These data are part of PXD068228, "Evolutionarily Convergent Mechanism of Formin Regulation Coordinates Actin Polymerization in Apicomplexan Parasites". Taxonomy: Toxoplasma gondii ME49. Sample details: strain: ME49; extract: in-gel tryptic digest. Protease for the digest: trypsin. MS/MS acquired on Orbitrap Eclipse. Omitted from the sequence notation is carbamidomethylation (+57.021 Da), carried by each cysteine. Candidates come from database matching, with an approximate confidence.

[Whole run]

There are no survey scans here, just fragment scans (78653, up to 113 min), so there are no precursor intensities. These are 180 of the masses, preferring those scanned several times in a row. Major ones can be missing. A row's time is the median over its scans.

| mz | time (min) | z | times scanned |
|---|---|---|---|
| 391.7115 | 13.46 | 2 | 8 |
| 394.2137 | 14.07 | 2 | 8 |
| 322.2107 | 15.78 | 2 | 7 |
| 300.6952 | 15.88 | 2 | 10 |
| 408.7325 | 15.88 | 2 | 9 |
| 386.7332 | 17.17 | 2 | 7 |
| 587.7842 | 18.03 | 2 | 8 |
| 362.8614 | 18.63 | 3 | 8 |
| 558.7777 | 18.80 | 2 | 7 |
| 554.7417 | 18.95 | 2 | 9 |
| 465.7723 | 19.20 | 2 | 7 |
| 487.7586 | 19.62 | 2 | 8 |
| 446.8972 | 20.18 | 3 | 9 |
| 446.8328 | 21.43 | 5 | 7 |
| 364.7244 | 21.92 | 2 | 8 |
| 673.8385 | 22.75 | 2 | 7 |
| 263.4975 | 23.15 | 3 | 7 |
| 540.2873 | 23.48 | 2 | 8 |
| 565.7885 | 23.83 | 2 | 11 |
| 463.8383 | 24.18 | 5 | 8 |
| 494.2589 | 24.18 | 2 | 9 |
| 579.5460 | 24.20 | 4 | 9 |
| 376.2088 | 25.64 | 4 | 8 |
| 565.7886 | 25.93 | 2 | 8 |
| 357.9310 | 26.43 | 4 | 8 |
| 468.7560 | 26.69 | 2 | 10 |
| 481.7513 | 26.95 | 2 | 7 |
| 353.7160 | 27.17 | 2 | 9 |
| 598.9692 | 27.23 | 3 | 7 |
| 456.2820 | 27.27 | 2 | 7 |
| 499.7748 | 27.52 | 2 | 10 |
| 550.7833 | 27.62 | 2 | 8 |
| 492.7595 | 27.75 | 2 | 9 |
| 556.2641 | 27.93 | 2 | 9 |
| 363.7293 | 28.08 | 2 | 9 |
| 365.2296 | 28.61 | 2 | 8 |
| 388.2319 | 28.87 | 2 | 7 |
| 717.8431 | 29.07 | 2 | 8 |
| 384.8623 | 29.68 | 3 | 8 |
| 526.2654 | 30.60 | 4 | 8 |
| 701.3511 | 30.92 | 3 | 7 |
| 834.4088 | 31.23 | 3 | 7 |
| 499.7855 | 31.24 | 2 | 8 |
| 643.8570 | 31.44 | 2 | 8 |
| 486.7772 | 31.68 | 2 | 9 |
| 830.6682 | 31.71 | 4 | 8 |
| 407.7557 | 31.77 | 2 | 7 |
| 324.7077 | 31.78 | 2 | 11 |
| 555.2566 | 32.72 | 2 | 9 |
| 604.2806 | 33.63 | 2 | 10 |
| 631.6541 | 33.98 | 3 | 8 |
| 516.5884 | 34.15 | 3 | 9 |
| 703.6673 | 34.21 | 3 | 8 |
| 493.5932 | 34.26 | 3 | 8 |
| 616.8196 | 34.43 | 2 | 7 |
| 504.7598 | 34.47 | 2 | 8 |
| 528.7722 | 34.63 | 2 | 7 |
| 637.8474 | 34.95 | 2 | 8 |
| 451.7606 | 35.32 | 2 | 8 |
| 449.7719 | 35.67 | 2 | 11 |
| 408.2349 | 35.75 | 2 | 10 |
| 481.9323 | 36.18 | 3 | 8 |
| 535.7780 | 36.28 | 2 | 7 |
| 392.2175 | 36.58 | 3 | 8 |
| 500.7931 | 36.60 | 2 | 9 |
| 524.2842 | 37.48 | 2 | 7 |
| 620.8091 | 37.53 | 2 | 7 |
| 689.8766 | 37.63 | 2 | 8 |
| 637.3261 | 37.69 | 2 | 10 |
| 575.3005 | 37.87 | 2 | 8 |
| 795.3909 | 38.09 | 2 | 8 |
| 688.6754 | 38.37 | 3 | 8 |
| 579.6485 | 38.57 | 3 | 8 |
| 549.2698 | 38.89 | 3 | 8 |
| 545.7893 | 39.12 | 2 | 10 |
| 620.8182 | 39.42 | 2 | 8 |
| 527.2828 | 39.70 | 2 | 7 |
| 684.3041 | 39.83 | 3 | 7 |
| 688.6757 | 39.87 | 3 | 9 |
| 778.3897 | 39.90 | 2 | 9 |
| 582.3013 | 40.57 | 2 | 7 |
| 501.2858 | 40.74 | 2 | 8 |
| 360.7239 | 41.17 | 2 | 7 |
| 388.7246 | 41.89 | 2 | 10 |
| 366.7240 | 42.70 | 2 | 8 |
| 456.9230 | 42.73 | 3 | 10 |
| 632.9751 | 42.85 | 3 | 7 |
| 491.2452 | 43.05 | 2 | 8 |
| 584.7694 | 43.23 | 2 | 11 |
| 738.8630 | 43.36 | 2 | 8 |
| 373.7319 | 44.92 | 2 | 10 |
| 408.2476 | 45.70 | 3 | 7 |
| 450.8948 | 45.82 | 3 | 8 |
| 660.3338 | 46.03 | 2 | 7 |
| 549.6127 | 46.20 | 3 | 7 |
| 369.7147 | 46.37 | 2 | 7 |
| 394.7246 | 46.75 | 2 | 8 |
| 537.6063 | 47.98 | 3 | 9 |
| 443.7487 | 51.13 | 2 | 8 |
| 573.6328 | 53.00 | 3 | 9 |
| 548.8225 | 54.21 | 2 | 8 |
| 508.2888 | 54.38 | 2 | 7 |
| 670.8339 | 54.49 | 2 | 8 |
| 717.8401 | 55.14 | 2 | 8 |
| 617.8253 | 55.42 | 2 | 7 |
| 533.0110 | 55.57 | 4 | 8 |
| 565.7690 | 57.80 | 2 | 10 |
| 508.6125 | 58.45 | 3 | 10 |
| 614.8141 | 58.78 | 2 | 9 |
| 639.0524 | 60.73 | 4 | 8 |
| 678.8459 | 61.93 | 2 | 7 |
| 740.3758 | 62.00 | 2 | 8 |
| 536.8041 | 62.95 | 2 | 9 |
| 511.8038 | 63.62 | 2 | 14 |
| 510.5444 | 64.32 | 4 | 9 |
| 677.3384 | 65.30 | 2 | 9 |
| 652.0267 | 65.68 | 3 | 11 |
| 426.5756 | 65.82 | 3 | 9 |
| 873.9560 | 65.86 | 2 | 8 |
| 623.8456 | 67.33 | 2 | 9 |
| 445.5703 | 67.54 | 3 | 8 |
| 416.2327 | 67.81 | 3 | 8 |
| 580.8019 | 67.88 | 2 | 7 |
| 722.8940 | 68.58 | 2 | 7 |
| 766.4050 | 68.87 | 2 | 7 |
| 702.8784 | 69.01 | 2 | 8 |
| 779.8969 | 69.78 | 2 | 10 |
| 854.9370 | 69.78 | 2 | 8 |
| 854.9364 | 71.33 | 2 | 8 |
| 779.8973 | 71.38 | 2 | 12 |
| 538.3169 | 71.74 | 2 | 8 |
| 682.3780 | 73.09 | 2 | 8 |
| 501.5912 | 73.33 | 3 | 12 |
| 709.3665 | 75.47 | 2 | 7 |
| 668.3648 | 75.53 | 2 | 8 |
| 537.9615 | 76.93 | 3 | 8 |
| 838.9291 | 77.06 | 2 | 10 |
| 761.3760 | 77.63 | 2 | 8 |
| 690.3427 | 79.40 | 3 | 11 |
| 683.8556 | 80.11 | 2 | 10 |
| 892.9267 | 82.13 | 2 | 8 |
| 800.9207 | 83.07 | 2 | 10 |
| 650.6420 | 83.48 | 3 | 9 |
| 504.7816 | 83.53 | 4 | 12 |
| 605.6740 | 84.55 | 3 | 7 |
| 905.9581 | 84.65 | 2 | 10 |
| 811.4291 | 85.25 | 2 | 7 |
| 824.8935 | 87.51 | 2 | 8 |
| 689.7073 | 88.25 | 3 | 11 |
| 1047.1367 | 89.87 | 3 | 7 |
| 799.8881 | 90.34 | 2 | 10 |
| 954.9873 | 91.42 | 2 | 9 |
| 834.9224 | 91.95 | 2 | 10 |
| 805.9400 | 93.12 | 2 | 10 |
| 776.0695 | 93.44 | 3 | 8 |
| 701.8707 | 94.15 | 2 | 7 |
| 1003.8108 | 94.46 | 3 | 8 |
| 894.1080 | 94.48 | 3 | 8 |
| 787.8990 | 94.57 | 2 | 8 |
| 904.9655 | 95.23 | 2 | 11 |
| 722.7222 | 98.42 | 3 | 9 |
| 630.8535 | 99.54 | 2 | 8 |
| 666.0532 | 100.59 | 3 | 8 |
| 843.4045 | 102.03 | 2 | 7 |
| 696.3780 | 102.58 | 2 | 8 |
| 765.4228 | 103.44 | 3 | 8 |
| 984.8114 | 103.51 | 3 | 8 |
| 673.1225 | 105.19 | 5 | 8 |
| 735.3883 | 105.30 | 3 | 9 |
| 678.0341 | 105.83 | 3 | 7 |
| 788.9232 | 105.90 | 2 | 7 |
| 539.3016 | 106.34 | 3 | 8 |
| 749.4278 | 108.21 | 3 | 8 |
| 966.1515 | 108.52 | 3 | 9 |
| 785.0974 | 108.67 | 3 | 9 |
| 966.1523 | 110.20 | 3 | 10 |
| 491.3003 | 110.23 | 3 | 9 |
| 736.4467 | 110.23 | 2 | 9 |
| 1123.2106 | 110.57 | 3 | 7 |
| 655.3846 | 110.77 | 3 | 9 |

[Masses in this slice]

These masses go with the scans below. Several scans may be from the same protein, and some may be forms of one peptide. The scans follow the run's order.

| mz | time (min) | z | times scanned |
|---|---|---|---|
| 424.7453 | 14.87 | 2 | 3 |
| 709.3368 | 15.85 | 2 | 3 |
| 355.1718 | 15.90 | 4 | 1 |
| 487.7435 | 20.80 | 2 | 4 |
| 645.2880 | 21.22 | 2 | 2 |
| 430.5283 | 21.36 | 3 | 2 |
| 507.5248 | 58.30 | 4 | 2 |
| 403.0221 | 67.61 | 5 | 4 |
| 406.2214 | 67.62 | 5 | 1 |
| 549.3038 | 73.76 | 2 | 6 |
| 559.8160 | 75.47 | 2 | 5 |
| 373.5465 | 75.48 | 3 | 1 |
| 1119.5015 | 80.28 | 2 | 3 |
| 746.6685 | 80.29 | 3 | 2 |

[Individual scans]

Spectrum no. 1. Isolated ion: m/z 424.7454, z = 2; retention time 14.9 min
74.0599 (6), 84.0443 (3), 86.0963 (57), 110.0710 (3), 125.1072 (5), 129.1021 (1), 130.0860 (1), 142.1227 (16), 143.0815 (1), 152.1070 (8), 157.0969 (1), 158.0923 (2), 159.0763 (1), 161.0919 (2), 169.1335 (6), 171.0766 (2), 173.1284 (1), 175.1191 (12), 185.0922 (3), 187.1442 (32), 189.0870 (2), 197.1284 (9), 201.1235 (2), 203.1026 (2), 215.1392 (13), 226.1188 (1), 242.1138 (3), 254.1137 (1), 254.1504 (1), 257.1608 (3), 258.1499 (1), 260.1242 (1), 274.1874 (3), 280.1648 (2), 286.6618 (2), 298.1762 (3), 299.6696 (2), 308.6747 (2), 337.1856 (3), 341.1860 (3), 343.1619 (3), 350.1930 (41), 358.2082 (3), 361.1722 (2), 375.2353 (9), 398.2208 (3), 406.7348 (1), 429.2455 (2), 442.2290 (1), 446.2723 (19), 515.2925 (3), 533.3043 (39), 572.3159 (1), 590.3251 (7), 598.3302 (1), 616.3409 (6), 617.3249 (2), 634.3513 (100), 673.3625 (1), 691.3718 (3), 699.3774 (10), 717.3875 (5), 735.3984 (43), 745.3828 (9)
Matched peaks: 175.1191 (y1 +R), 274.1874 (y2 +V), 375.2353 (y3 +T), 446.2723 (y4 +A), 533.3043 (y5 +S), 634.3513 (y6 +T), 735.3984 (y7 +T), 215.1392 (b2 +LT), 158.0923 (y1-NH3), 257.1608 (y2-NH3), 358.2082 (y3-NH3), 429.2455 (y4-NH3), 515.2925 (y5-H2O), 258.1499 (y5-H2O^2), 616.3409 (y6-H2O), 617.3249 (y6-NH3), 308.6747 (y6-H2O^2), 717.3875 (y7-H2O), 197.1284 (b2-H2O), 298.1762 (b3-H2O), 187.1442 (a2), 159.0763 (int SA), 161.0919 (int TS-CO), 171.0766 (int TS-H2O), 173.1284 (int TV-CO), 185.0922 (int TT-H2O), 189.0870 (int TS), 201.1235 (int TV), 203.1026 (int TT), 242.1138 (int TSA-H2O), 260.1242 (int TSA), 361.1722 (int TTSA), 74.0599 (immonium T), 86.0963 (immonium L/I)
Sequence: LTTSATVR, 0.99
Protein: Transmembrane protein (TGME49_215980, A0A125YHJ4)

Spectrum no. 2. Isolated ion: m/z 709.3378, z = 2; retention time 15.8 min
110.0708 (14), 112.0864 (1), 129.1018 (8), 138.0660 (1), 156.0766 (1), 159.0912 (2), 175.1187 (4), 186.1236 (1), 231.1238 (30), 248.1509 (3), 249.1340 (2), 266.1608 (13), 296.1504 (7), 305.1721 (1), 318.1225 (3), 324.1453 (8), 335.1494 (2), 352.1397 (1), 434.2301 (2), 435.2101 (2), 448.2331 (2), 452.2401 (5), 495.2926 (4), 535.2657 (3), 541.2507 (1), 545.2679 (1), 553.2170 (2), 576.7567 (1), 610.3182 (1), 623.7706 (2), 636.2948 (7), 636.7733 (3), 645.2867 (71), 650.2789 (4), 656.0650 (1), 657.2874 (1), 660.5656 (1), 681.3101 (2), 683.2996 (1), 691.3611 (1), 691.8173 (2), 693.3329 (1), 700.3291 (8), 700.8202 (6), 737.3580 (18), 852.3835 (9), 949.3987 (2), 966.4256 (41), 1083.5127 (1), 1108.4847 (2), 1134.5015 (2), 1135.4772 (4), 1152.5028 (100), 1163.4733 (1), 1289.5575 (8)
Matched peaks: 175.1187 (y1 +R), 335.1494 (y2 +C), 448.2331 (y3 +I), 535.2657 (y4 +S), 737.3580 (y6 +TT), 852.3835 (y7 +D), 966.4256 (y8 +N), 1152.5028 (y9 +W), 576.7567 (y9^2), 1289.5575 (y10 +H), 645.2867 (y10^2), 266.1608 (b2 +KH), 452.2401 (b3 +W), 681.3101 (b5 +ND), 1083.5127 (b9), 318.1225 (y2-NH3), 949.3987 (y8-NH3), 1134.5015 (y9-H2O), 1135.4772 (y9-NH3), 636.7733 (y10-NH3^2), 248.1509 (b2-H2O), 249.1340 (b2-NH3), 434.2301 (b3-H2O), 435.2101 (b3-NH3), 700.3291 (prec-H2O^2), 700.8202 (prec-NH3^2), 296.1504 (int HW-CO), 324.1453 (int HW), 553.2170 (int HWND), 110.0708 (immonium H), 112.0864 (immonium R-NH3), 159.0912 (immonium W)
Sequence: KHWNDTTSICR, 0.99
Protein: Transmembrane protein (TGME49_215980, A0A125YHJ4)

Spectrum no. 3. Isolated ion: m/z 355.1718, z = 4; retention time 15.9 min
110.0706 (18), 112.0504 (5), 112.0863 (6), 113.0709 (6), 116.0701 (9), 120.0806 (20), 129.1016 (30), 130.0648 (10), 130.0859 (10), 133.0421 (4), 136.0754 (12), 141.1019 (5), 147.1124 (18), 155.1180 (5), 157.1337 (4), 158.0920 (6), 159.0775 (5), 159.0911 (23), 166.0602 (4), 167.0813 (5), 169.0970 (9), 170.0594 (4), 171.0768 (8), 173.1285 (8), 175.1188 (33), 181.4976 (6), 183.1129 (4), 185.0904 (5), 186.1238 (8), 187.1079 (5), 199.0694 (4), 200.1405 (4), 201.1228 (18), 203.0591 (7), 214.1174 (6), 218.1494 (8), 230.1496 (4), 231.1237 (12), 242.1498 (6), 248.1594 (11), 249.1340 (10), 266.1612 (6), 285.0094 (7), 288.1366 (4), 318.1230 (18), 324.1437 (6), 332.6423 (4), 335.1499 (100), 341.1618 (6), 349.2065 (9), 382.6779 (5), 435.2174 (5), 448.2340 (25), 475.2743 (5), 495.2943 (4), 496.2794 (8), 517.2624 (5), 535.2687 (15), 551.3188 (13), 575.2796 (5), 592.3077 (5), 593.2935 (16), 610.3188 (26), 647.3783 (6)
The same neutral mass as scan 2, at another charge and at about the same time. Recurring here: scan 2's b2, y1, y2, y3 and y4.
Matched peaks: 175.1188 (y1 +R), 335.1499 (y2 +C), 448.2340 (y3 +I), 535.2687 (y4 +S), 266.1612 (b2 +KH), 341.1618 (b5^2 +WND), 158.0920 (y1-NH3), 318.1230 (y2-NH3), 249.1340 (b2-NH3), 435.2174 (b3-NH3), 332.6423 (b5-NH3^2), 382.6779 (b6-H2O^2), 173.1285 (int SI-CO), 183.1129 (int SI-H2O), 201.1228 (int SI), 324.1437 (int HW), 110.0706 (immonium H), 112.0863 (immonium R-NH3), 133.0421 (immonium C(cam)), 159.0911 (immonium W)
Sequence: KHWNDTTSICR, 0.99
Protein: Transmembrane protein (TGME49_215980, A0A125YHJ4)

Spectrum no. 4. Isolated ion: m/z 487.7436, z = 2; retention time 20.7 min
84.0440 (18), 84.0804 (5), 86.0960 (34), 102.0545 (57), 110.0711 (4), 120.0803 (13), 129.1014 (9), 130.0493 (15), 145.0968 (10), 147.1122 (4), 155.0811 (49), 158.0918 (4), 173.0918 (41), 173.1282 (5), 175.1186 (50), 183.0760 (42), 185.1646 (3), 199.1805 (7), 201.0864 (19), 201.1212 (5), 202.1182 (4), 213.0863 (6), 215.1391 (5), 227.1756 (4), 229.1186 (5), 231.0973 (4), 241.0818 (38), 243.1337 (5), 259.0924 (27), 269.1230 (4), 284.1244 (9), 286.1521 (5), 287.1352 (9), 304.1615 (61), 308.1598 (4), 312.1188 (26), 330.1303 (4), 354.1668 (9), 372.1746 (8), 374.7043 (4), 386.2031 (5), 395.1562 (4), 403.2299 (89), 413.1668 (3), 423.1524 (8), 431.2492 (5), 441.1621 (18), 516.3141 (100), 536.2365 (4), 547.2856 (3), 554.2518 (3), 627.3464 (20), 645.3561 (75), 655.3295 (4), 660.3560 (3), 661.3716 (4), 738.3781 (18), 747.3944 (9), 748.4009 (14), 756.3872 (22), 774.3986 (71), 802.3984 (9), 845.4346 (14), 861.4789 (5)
Matched peaks: 175.1186 (y1 +R), 304.1615 (y2 +E), 403.2299 (y3 +V), 516.3141 (y4 +L), 645.3561 (y5 +E), 774.3986 (y6 +E), 845.4346 (y7 +A), 201.0864 (b2 +EA), 330.1303 (b3 +E), 158.0918 (y1-NH3), 286.1521 (y2-H2O), 287.1352 (y2-NH3), 386.2031 (y3-NH3), 627.3464 (y5-H2O), 756.3872 (y6-H2O), 183.0760 (b2-H2O), 312.1188 (b3-H2O), 441.1621 (b4-H2O), 102.0545 (a1), 173.0918 (a2), 201.1212 (int VE-CO), 215.1391 (int EL-CO), 229.1186 (int VE), 231.0973 (int EE-CO), 241.0818 (int EE-H2O), 243.1337 (int EL), 259.0924 (int EE), 354.1668 (int EEL-H2O), 372.1746 (int EEL), 84.0440 (immonium E-H2O), 86.0960 (immonium L/I)
Sequence: EAEELVER, 0.99
Protein: Transmembrane protein (TGME49_215980, A0A125YHJ4)

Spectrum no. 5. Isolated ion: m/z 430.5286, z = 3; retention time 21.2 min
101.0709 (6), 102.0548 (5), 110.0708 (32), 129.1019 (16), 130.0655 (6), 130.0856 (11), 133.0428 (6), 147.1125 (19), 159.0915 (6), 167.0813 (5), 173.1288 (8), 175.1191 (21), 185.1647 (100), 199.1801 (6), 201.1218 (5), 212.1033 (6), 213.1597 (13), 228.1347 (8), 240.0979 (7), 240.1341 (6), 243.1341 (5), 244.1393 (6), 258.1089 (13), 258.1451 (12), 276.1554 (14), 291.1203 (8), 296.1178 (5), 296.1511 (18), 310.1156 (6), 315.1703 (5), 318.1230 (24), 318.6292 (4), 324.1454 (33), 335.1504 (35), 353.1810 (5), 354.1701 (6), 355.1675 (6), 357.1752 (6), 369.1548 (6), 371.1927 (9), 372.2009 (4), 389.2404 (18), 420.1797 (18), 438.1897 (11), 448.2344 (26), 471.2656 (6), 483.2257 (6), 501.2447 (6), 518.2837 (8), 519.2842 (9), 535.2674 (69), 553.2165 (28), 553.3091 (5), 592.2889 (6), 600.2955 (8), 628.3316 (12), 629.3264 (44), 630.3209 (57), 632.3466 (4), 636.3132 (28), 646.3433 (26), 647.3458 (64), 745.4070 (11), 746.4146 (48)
Compared with scan 3, this peptide measures about 128.09 Da lighter. Shared peaks include that scan's y1, y2, y3 and y4.
Matched peaks: 175.1191 (y1 +R), 335.1504 (y2 +C), 448.2344 (y3 +I), 535.2674 (y4 +S), 636.3132 (y5 +T), 324.1454 (b2 +HW), 438.1897 (b3 +N), 553.2165 (b4 +D), 318.1230 (y2-NH3), 420.1797 (b3-H2O), 318.6292 (b5-H2O^2), 369.1548 (b6-H2O^2), 296.1511 (a2), 110.0708 (immonium H), 133.0428 (immonium C(cam)), 159.0915 (immonium W)
Sequence: HWNDTTSICR, 0.99
Protein: Transmembrane protein (TGME49_215980, A0A125YHJ4)
Probable second peptide in the scan: LVQELEK, 2+, precursor 429.75. Ions: 147.1125 (y1), 213.1597 (b2), 276.1554 (y2), 389.2404 (y3), 518.2837 (y4), 646.3433 (y5), 745.4070 (y6)

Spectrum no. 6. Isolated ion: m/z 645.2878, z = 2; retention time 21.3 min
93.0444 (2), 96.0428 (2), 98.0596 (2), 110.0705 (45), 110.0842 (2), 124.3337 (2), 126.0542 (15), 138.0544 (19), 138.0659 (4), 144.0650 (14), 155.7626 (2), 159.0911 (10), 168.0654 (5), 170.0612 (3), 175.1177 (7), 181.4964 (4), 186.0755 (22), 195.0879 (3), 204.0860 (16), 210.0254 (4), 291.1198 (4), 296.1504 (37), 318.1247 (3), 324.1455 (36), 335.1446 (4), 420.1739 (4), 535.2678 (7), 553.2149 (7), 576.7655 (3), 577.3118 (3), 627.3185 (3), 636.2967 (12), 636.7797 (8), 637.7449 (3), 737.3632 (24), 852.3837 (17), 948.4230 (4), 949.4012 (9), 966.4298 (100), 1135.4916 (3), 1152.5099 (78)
Same neutral mass as scan 5, in a different charge state and at about the same time. Recurring here: scan 5's b2, b4, y1, y2 and y4.
Matched peaks: 175.1177 (y1 +R), 335.1446 (y2 +C), 535.2678 (y4 +SI), 737.3632 (y6 +TT), 852.3837 (y7 +D), 966.4298 (y8 +N), 1152.5099 (y9 +W), 576.7655 (y9^2), 324.1455 (b2 +HW), 553.2149 (b4 +ND), 318.1247 (y2-NH3), 948.4230 (y8-H2O), 949.4012 (y8-NH3), 1135.4916 (y9-NH3), 420.1739 (b3-H2O), 296.1504 (a2), 636.7797 (prec-NH3^2), 110.0705 (immonium H), 159.0911 (immonium W)
Sequence: HWNDTTSICR, 0.99
Protein: Transmembrane protein (TGME49_215980, A0A125YHJ4)

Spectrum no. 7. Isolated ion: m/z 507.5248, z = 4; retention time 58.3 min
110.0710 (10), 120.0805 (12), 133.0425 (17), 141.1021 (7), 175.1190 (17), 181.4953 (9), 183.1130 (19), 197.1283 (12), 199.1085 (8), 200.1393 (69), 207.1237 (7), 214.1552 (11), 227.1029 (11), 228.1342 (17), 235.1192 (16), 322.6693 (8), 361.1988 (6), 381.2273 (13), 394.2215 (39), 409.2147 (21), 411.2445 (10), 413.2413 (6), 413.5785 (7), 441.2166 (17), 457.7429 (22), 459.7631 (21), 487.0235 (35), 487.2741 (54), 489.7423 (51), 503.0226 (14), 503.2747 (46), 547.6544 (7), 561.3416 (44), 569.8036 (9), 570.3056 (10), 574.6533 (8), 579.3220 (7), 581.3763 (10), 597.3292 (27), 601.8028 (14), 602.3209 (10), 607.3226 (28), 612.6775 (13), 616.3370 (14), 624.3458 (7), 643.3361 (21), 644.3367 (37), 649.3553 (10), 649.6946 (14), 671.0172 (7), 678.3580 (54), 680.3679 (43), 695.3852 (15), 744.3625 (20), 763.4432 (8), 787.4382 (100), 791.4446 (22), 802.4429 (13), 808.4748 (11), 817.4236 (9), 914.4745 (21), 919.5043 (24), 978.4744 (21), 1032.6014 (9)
Matched peaks: 175.1190 (y1 +R), 411.2445 (y3 +HV), 597.3292 (y4 +W), 744.3625 (y5 +M(+15.99)), 441.2166 (y6^2 +H), 978.4744 (y7 +P), 489.7423 (y7^2), 624.3458 (b5), 695.3852 (b6 +A), 808.4748 (b7 +L), 394.2215 (y3-NH3), 680.3679 (y5-CH4SO), 817.4236 (y6-CH4SO), 409.2147 (y6-CH4SO^2), 914.4745 (y7-CH4SO), 457.7429 (y7-CH4SO^2), 601.8028 (y9-NH3^2), 381.2273 (b3-NH3), 607.3226 (b5-NH3), 678.3580 (b6-NH3), 791.4446 (b7-NH3), 919.5043 (b8-NH3), 459.7631 (b8-H2O^2), 1032.6014 (b9-NH3), 214.1552 (a2), 503.0226 (prec-H2O^4), 503.2747 (prec-NH3^4), 110.0710 (immonium H)
Sequence: QLRPEALQLPHM(+15.99)WHVR, 0.99
Protein: Transmembrane protein (TGME49_215980, A0A125YHJ4)

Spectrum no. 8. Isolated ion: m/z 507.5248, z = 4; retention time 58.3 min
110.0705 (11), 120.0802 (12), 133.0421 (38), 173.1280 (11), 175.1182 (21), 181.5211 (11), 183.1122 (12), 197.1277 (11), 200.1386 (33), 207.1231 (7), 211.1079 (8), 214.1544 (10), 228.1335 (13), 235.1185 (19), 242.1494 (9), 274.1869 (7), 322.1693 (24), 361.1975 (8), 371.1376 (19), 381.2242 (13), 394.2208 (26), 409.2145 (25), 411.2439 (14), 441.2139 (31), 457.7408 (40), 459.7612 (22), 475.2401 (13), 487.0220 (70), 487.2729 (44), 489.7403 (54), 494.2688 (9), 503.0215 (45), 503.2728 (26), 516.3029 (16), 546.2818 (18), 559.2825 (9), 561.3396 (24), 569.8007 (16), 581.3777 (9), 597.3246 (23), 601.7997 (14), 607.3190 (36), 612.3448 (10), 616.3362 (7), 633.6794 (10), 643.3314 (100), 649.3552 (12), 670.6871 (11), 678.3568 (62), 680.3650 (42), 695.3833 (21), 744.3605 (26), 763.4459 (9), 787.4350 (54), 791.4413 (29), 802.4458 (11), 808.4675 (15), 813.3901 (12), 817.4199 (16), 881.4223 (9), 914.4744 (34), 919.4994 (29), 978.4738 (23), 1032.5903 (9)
The same precursor as scan 7 and at about the same time. Shared peaks include that scan's b7, y1, y3, y4, y5, y6^2, y7 and y7^2.
Matched peaks: 175.1182 (y1 +R), 274.1869 (y2 +V), 411.2439 (y3 +H), 597.3246 (y4 +W), 744.3605 (y5 +M(+15.99)), 881.4223 (y6 +H), 441.2139 (y6^2), 978.4738 (y7 +P), 489.7403 (y7^2), 546.2818 (y8^2 +L), 633.6794 (y15^3), 242.1494 (b2 +QL), 695.3833 (b6), 808.4675 (b7 +L), 394.2208 (y3-NH3), 680.3650 (y5-CH4SO), 817.4199 (y6-CH4SO), 409.2145 (y6-CH4SO^2), 914.4744 (y7-CH4SO), 457.7408 (y7-CH4SO^2), 601.7997 (y9-NH3^2), 381.2242 (b3-NH3), 607.3190 (b5-NH3), 678.3568 (b6-NH3), 791.4413 (b7-NH3), 919.4994 (b8-NH3), 459.7612 (b8-H2O^2), 1032.5903 (b9-NH3), 516.3029 (b9-H2O^2), 214.1544 (a2), 503.0215 (prec-H2O^4), 503.2728 (prec-NH3^4), 207.1231 (int PH-CO), 235.1185 (int PH), 110.0705 (immonium H)
Sequence: QLRPEALQLPHM(+15.99)WHVR, 0.99
Protein: Transmembrane protein (TGME49_215980, A0A125YHJ4)

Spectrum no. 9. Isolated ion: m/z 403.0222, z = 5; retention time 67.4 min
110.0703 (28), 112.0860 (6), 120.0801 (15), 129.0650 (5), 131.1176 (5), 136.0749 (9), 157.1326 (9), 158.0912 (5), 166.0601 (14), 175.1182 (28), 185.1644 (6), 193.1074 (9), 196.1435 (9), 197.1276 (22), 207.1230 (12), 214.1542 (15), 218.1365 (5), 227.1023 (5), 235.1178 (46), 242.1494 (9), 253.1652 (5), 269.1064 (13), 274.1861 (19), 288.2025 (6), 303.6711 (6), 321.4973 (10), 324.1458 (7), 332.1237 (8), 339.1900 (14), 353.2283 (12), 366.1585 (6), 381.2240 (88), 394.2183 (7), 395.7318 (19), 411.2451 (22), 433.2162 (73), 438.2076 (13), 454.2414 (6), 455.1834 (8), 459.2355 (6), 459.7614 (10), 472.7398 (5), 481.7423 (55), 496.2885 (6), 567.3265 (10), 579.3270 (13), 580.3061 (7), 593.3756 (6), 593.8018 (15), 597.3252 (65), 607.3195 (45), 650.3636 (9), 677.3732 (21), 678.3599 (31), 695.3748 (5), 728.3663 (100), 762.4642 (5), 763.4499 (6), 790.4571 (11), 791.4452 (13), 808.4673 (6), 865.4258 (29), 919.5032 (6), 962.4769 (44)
Against scan 7, the neutral mass is about 16.00 Da lighter. Shared peaks include that scan's b7, y1, y3 and y4. Shifted by that mass, divided by the ion's charge: that scan's y5 to 728.3663, y6^2 to 433.2162, y7 to 962.4769, y7^2 to 481.7423.
Matched peaks: 175.1182 (y1 +R), 274.1861 (y2 +V), 411.2451 (y3 +H), 597.3252 (y4 +W), 728.3663 (y5 +M), 865.4258 (y6 +H), 433.2162 (y6^2), 962.4769 (y7 +P), 481.7423 (y7^2), 321.4973 (y7^3), 242.1494 (b2 +QL), 808.4673 (b7), 158.0912 (y1-NH3), 394.2183 (y3-NH3), 593.8018 (y9-NH3^2), 381.2240 (b3-NH3), 607.3195 (b5-NH3), 303.6711 (b5-H2O^2), 677.3732 (b6-H2O), 678.3599 (b6-NH3), 339.1900 (b6-H2O^2), 790.4571 (b7-H2O), 791.4452 (b7-NH3), 395.7318 (b7-H2O^2), 919.5032 (b8-NH3), 459.7614 (b8-H2O^2), 214.1542 (a2), 207.1230 (int PH-CO), 227.1023 (int PE), 235.1178 (int PH), 269.1064 (int HM), 324.1458 (int WH), 366.1585 (int PHM), 454.2414 (int RPEA), 455.1834 (int HMW), 496.2885 (int LRPE), 110.0703 (immonium H), 112.0860 (immonium R-NH3)
Sequence: QLRPEALQLPHMWHVR, 0.99
Protein: Transmembrane protein (TGME49_215980, A0A125YHJ4)

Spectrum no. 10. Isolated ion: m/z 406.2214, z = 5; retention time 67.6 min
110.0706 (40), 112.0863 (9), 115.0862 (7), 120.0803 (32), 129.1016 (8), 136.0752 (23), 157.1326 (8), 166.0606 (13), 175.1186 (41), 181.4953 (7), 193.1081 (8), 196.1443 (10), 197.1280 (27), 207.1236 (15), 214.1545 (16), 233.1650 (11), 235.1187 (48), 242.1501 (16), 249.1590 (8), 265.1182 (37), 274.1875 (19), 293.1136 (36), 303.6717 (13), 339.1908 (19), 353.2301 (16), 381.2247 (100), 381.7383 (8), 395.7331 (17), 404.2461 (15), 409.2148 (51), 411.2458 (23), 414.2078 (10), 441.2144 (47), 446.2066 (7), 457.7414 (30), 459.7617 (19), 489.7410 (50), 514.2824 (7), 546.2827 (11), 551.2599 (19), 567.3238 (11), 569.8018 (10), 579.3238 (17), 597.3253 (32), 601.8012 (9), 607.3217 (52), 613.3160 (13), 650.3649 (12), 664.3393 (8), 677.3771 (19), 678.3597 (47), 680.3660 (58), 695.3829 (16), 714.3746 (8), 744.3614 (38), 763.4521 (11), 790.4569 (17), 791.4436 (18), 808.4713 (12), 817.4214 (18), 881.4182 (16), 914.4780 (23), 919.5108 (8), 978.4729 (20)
Same neutral mass as scan 7, at another charge, but 9 min later. Shared peaks include that scan's b7, y1, y3, y4, y5, y6^2, y7 and y7^2.
Matched peaks: 175.1186 (y1 +R), 274.1875 (y2 +V), 411.2458 (y3 +H), 597.3253 (y4 +W), 744.3614 (y5 +M(+15.99)), 881.4182 (y6 +H), 441.2144 (y6^2), 978.4729 (y7 +P), 489.7410 (y7^2), 546.2827 (y8^2 +L), 242.1501 (b2 +QL), 695.3829 (b6), 808.4713 (b7 +L), 680.3660 (y5-CH4SO), 817.4214 (y6-CH4SO), 409.2148 (y6-CH4SO^2), 914.4780 (y7-CH4SO), 457.7414 (y7-CH4SO^2), 514.2824 (y8-CH4SO^2), 601.8012 (y9-NH3^2), 381.2247 (b3-NH3), 607.3217 (b5-NH3), 303.6717 (b5-H2O^2), 677.3771 (b6-H2O), 678.3597 (b6-NH3), 339.1908 (b6-H2O^2), 790.4569 (b7-H2O), 791.4436 (b7-NH3), 395.7331 (b7-H2O^2), 459.7617 (b8-H2O^2), 214.1545 (a2), 207.1236 (int PH-CO), 235.1187 (int PH), 110.0706 (immonium H), 112.0863 (immonium R-NH3)
Sequence: QLRPEALQLPHM(+15.99)WHVR, 0.99
Protein: Transmembrane protein (TGME49_215980, A0A125YHJ4)

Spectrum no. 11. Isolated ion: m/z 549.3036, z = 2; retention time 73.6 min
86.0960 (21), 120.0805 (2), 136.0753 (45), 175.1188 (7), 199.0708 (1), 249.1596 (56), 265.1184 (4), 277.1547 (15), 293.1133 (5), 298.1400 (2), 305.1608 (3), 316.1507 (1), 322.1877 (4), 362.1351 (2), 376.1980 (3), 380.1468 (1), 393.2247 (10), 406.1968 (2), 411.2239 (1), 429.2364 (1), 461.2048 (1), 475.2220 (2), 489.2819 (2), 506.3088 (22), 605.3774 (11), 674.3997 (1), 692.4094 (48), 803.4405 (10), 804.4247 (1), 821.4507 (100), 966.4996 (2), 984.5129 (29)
Matched peaks: 175.1188 (y1 +R), 322.1877 (y2 +F), 393.2247 (y3 +A), 506.3088 (y4 +L), 605.3774 (y5 +V), 692.4094 (y6 +S), 821.4507 (y7 +E), 984.5129 (y8 +Y), 277.1547 (b2 +LY), 406.1968 (b3 +E), 305.1608 (y2-NH3), 376.1980 (y3-NH3), 489.2819 (y4-NH3), 674.3997 (y6-H2O), 803.4405 (y7-H2O), 804.4247 (y7-NH3), 966.4996 (y8-H2O), 475.2220 (b4-H2O), 249.1596 (a2), 265.1184 (int YE-CO), 293.1133 (int YE), 298.1400 (int ESV-H2O), 316.1507 (int ESV), 362.1351 (int YES-H2O), 380.1468 (int YES), 429.2364 (int ESVL), 86.0960 (immonium L/I), 120.0805 (immonium F), 136.0753 (immonium Y)
Sequence: LYESVLAFR, 0.99
Protein: Transmembrane protein (TGME49_215980, A0A125YHJ4)

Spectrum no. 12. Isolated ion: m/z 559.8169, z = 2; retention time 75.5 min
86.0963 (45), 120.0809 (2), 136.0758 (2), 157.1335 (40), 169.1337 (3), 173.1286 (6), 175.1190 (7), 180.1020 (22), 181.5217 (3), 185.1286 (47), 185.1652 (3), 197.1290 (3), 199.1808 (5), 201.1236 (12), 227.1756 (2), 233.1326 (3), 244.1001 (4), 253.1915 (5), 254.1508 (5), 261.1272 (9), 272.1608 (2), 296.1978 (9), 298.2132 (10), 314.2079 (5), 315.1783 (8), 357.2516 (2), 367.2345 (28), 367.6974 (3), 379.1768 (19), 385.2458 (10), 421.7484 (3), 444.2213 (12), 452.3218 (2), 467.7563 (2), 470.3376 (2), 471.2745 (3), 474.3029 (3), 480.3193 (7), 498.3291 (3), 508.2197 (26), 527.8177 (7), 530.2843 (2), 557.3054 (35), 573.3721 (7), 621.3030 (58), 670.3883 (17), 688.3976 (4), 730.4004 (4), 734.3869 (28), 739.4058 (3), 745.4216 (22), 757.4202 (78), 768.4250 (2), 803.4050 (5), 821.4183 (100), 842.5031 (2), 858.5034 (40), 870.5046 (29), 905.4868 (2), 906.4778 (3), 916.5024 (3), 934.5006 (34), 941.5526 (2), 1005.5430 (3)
Matched peaks: 175.1190 (y1 +R), 379.1768 (y3 +GM(+15.99)), 508.2197 (y4 +E), 621.3030 (y5 +L), 734.3869 (y6 +I), 367.6974 (y6^2), 821.4183 (y7 +S), 934.5006 (y8 +I), 467.7563 (y8^2), 185.1286 (b2 +AL), 298.2132 (b3 +I), 385.2458 (b4 +S), 498.3291 (b5 +I), 315.1783 (y3-CH4SO), 444.2213 (y4-CH4SO), 557.3054 (y5-CH4SO), 670.3883 (y6-CH4SO), 757.4202 (y7-CH4SO), 803.4050 (y7-H2O), 870.5046 (y8-CH4SO), 367.2345 (b4-H2O), 480.3193 (b5-H2O), 157.1335 (a2), 357.2516 (a4), 470.3376 (a5), 527.8177 (prec-CH4SO^2), 173.1286 (int IS-CO), 199.1808 (int LI-CO), 201.1236 (int IS), 227.1756 (int LI), 296.1978 (int LIS-H2O), 314.2079 (int LIS), 86.0963 (immonium L/I)
Sequence: ALISILEGM(+15.99)R, 0.99
Protein: Transmembrane protein (TGME49_215980, A0A125YHJ4)
Probable second peptide in the scan: LM(+15.99)LGDVSVLR, 2+, precursor 559.82. Ions: 261.1272 (b2), 474.3029 (y4), 573.3721 (y5), 688.3976 (y6), 745.4216 (y7), 858.5034 (y8), 1005.5430 (y9)

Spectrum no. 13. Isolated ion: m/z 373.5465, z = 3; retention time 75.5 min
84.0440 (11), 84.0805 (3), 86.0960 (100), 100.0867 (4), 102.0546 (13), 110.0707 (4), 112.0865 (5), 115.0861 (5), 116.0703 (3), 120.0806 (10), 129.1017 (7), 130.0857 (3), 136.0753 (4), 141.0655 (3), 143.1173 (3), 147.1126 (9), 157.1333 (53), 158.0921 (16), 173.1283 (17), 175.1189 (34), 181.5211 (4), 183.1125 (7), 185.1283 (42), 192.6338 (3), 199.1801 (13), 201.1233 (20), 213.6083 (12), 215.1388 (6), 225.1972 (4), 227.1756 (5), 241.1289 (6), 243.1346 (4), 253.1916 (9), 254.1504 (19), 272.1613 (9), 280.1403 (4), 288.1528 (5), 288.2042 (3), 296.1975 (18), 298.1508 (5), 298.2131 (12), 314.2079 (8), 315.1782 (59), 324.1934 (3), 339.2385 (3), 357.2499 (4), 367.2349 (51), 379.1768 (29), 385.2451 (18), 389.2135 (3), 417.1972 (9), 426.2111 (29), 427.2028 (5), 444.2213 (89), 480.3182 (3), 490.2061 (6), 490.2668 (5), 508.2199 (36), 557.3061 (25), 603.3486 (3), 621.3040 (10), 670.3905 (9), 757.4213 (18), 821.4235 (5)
Same neutral mass as scan 12, at another charge and at about the same time. The peaks in common include scan 12's b2, b3, b4, y1, y3, y4, y5 and y7.
Matched peaks: 175.1189 (y1 +R), 379.1768 (y3 +GM(+15.99)), 508.2199 (y4 +E), 621.3040 (y5 +L), 821.4235 (y7 +SI), 185.1283 (b2 +AL), 298.2131 (b3 +I), 385.2451 (b4 +S), 158.0921 (y1-NH3), 315.1782 (y3-CH4SO), 444.2213 (y4-CH4SO), 490.2061 (y4-H2O), 557.3061 (y5-CH4SO), 670.3905 (y6-CH4SO), 757.4213 (y7-CH4SO), 367.2349 (b4-H2O), 480.3182 (b5-H2O), 157.1333 (a2), 357.2499 (a4), 173.1283 (int IS-CO), 183.1125 (int IS-H2O), 199.1801 (int LI-CO), 201.1233 (int IS), 215.1388 (int LE-CO), 227.1756 (int LI), 243.1346 (int LE), 296.1975 (int LIS-H2O), 314.2079 (int LIS), 84.0440 (immonium E-H2O), 86.0960 (immonium L/I), 102.0546 (immonium E), 112.0865 (immonium R-NH3)
Sequence: ALISILEGM(+15.99)R, 0.99
Protein: Transmembrane protein (TGME49_215980, A0A125YHJ4)

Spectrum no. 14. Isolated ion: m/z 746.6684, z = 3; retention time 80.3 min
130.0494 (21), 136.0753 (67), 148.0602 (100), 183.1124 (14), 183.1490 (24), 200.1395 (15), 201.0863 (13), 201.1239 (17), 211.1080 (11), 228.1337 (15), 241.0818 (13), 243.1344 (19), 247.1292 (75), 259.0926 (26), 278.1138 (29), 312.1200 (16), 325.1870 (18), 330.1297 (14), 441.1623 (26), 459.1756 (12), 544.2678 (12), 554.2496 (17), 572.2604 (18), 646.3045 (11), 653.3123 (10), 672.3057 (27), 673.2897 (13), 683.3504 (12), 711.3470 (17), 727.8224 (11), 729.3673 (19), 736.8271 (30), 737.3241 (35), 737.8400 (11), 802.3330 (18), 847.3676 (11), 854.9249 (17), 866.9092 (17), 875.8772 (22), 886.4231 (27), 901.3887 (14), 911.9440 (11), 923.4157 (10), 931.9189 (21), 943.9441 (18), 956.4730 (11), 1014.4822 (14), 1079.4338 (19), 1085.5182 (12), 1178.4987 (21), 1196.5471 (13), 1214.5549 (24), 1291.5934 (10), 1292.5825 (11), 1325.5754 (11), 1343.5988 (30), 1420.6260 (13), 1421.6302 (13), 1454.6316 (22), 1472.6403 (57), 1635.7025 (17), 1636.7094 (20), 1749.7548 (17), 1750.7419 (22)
Matched peaks: 148.0602 (y1 +E), 247.1292 (y2 +V), 201.0863 (b2 +EA), 330.1297 (b3 +E), 459.1756 (b4 +E), 572.2604 (b5 +L), 956.4730 (b8 +VER), 1085.5182 (b9 +E), 1214.5549 (b10 +E), 1343.5988 (b11 +E), 672.3057 (b11^2), 1472.6403 (b12 +E), 736.8271 (b12^2), 1635.7025 (b13 +Y), 1749.7548 (b14 +N), 931.9189 (b15^2 +I), 130.0494 (y1-H2O), 1420.6260 (y11-H2O), 1421.6302 (y11-NH3), 312.1200 (b3-H2O), 441.1623 (b4-H2O), 554.2496 (b5-H2O), 653.3123 (b6-H2O), 1196.5471 (b10-H2O), 1325.5754 (b11-H2O), 1454.6316 (b12-H2O), 727.8224 (b12-H2O^2), 923.4157 (b15-NH3^2), 200.1395 (int NI-CO), 228.1337 (int NI), 241.0818 (int EE-H2O), 243.1344 (int EL), 259.0926 (int EE), 278.1138 (int YN), 136.0753 (immonium Y), 737.3241 (b12^2+i), 1636.7094 (b13+i)
Sequence: EAEELVEREEEEYNIEVE, 0.99
Protein: Transmembrane protein (TGME49_215980, A0A125YHJ4)

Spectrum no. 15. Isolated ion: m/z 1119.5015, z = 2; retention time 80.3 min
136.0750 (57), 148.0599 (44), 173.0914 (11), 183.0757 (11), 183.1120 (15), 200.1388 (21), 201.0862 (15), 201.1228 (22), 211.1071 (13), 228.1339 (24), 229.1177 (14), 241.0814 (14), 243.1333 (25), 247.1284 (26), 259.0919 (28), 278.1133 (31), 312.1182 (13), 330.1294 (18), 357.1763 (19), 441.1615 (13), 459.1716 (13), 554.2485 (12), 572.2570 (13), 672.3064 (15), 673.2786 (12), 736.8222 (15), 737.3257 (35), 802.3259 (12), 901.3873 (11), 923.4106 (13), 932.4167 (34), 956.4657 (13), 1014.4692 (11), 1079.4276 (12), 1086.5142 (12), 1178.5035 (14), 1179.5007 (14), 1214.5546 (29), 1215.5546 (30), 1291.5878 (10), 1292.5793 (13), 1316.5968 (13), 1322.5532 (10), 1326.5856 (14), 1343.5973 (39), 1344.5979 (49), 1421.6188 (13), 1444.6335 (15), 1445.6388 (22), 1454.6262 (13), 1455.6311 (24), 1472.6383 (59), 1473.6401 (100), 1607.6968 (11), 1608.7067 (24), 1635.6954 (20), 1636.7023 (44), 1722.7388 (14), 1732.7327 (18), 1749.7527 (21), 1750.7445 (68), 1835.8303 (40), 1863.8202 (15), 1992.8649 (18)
Same neutral mass as scan 14, in a different charge state and at about the same time. Recurring here: that scan's b11, b11^2, b12, b12^2, b13, b14, y1 and y2.
Matched peaks: 148.0599 (y1 +E), 247.1284 (y2 +V), 201.0862 (b2 +EA), 330.1294 (b3 +E), 459.1716 (b4 +E), 572.2570 (b5 +L), 956.4657 (b8 +VER), 1214.5546 (b10 +EE), 1343.5973 (b11 +E), 672.3064 (b11^2), 1472.6383 (b12 +E), 736.8222 (b12^2), 1635.6954 (b13 +Y), 1749.7527 (b14 +N), 229.1177 (y2-H2O), 1421.6188 (y11-NH3), 183.0757 (b2-H2O), 312.1182 (b3-H2O), 441.1615 (b4-H2O), 554.2485 (b5-H2O), 1454.6262 (b12-H2O), 1732.7327 (b14-NH3), 923.4106 (b15-NH3^2), 173.0914 (a2), 1444.6335 (a12), 1607.6968 (a13), 357.1763 (int NIE), 136.0750 (immonium Y), 1215.5546 (b10+i), 1344.5979 (b11+i), 1445.6388 (a12+i), 1473.6401 (b12+i)
Sequence: EAEELVEREEEEYNIEVE, 0.99
Protein: Transmembrane protein (TGME49_215980, A0A125YHJ4)

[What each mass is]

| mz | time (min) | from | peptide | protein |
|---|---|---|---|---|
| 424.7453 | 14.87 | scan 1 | LTTSATVR | Transmembrane protein (A0A125YHJ4) |
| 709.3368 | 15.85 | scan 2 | KHWNDTTSICR | Transmembrane protein (A0A125YHJ4) |
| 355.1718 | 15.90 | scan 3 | KHWNDTTSICR | Transmembrane protein (A0A125YHJ4) |
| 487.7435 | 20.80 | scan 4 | EAEELVER | Transmembrane protein (A0A125YHJ4) |
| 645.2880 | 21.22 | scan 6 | HWNDTTSICR | Transmembrane protein (A0A125YHJ4) |
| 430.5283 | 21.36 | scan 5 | HWNDTTSICR | Transmembrane protein (A0A125YHJ4) |
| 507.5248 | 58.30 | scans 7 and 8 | QLRPEALQLPHM(+15.99)WHVR | Transmembrane protein (A0A125YHJ4) |
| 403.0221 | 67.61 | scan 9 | QLRPEALQLPHMWHVR | Transmembrane protein (A0A125YHJ4) |
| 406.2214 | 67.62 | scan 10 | QLRPEALQLPHM(+15.99)WHVR | Transmembrane protein (A0A125YHJ4) |
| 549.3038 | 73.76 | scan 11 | LYESVLAFR | Transmembrane protein (A0A125YHJ4) |
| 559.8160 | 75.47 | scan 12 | ALISILEGM(+15.99)R | Transmembrane protein (A0A125YHJ4) |
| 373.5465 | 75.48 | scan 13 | ALISILEGM(+15.99)R | Transmembrane protein (A0A125YHJ4) |
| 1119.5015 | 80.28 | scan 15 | EAEELVEREEEEYNIEVE | Transmembrane protein (A0A125YHJ4) |
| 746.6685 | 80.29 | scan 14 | EAEELVEREEEEYNIEVE | Transmembrane protein (A0A125YHJ4) |

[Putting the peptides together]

- Scans 1, 2, 3, 4, 5, 6, 7, 8, 9, 10, 11, 12, 13, 14 and 15: 8 peptides of Transmembrane protein (TGME49_215980, A0A125YHJ4). These scans cover residues 93-101, 103-110, 119-134, 160-169, 175-185 and 193-210 of its 210 residues.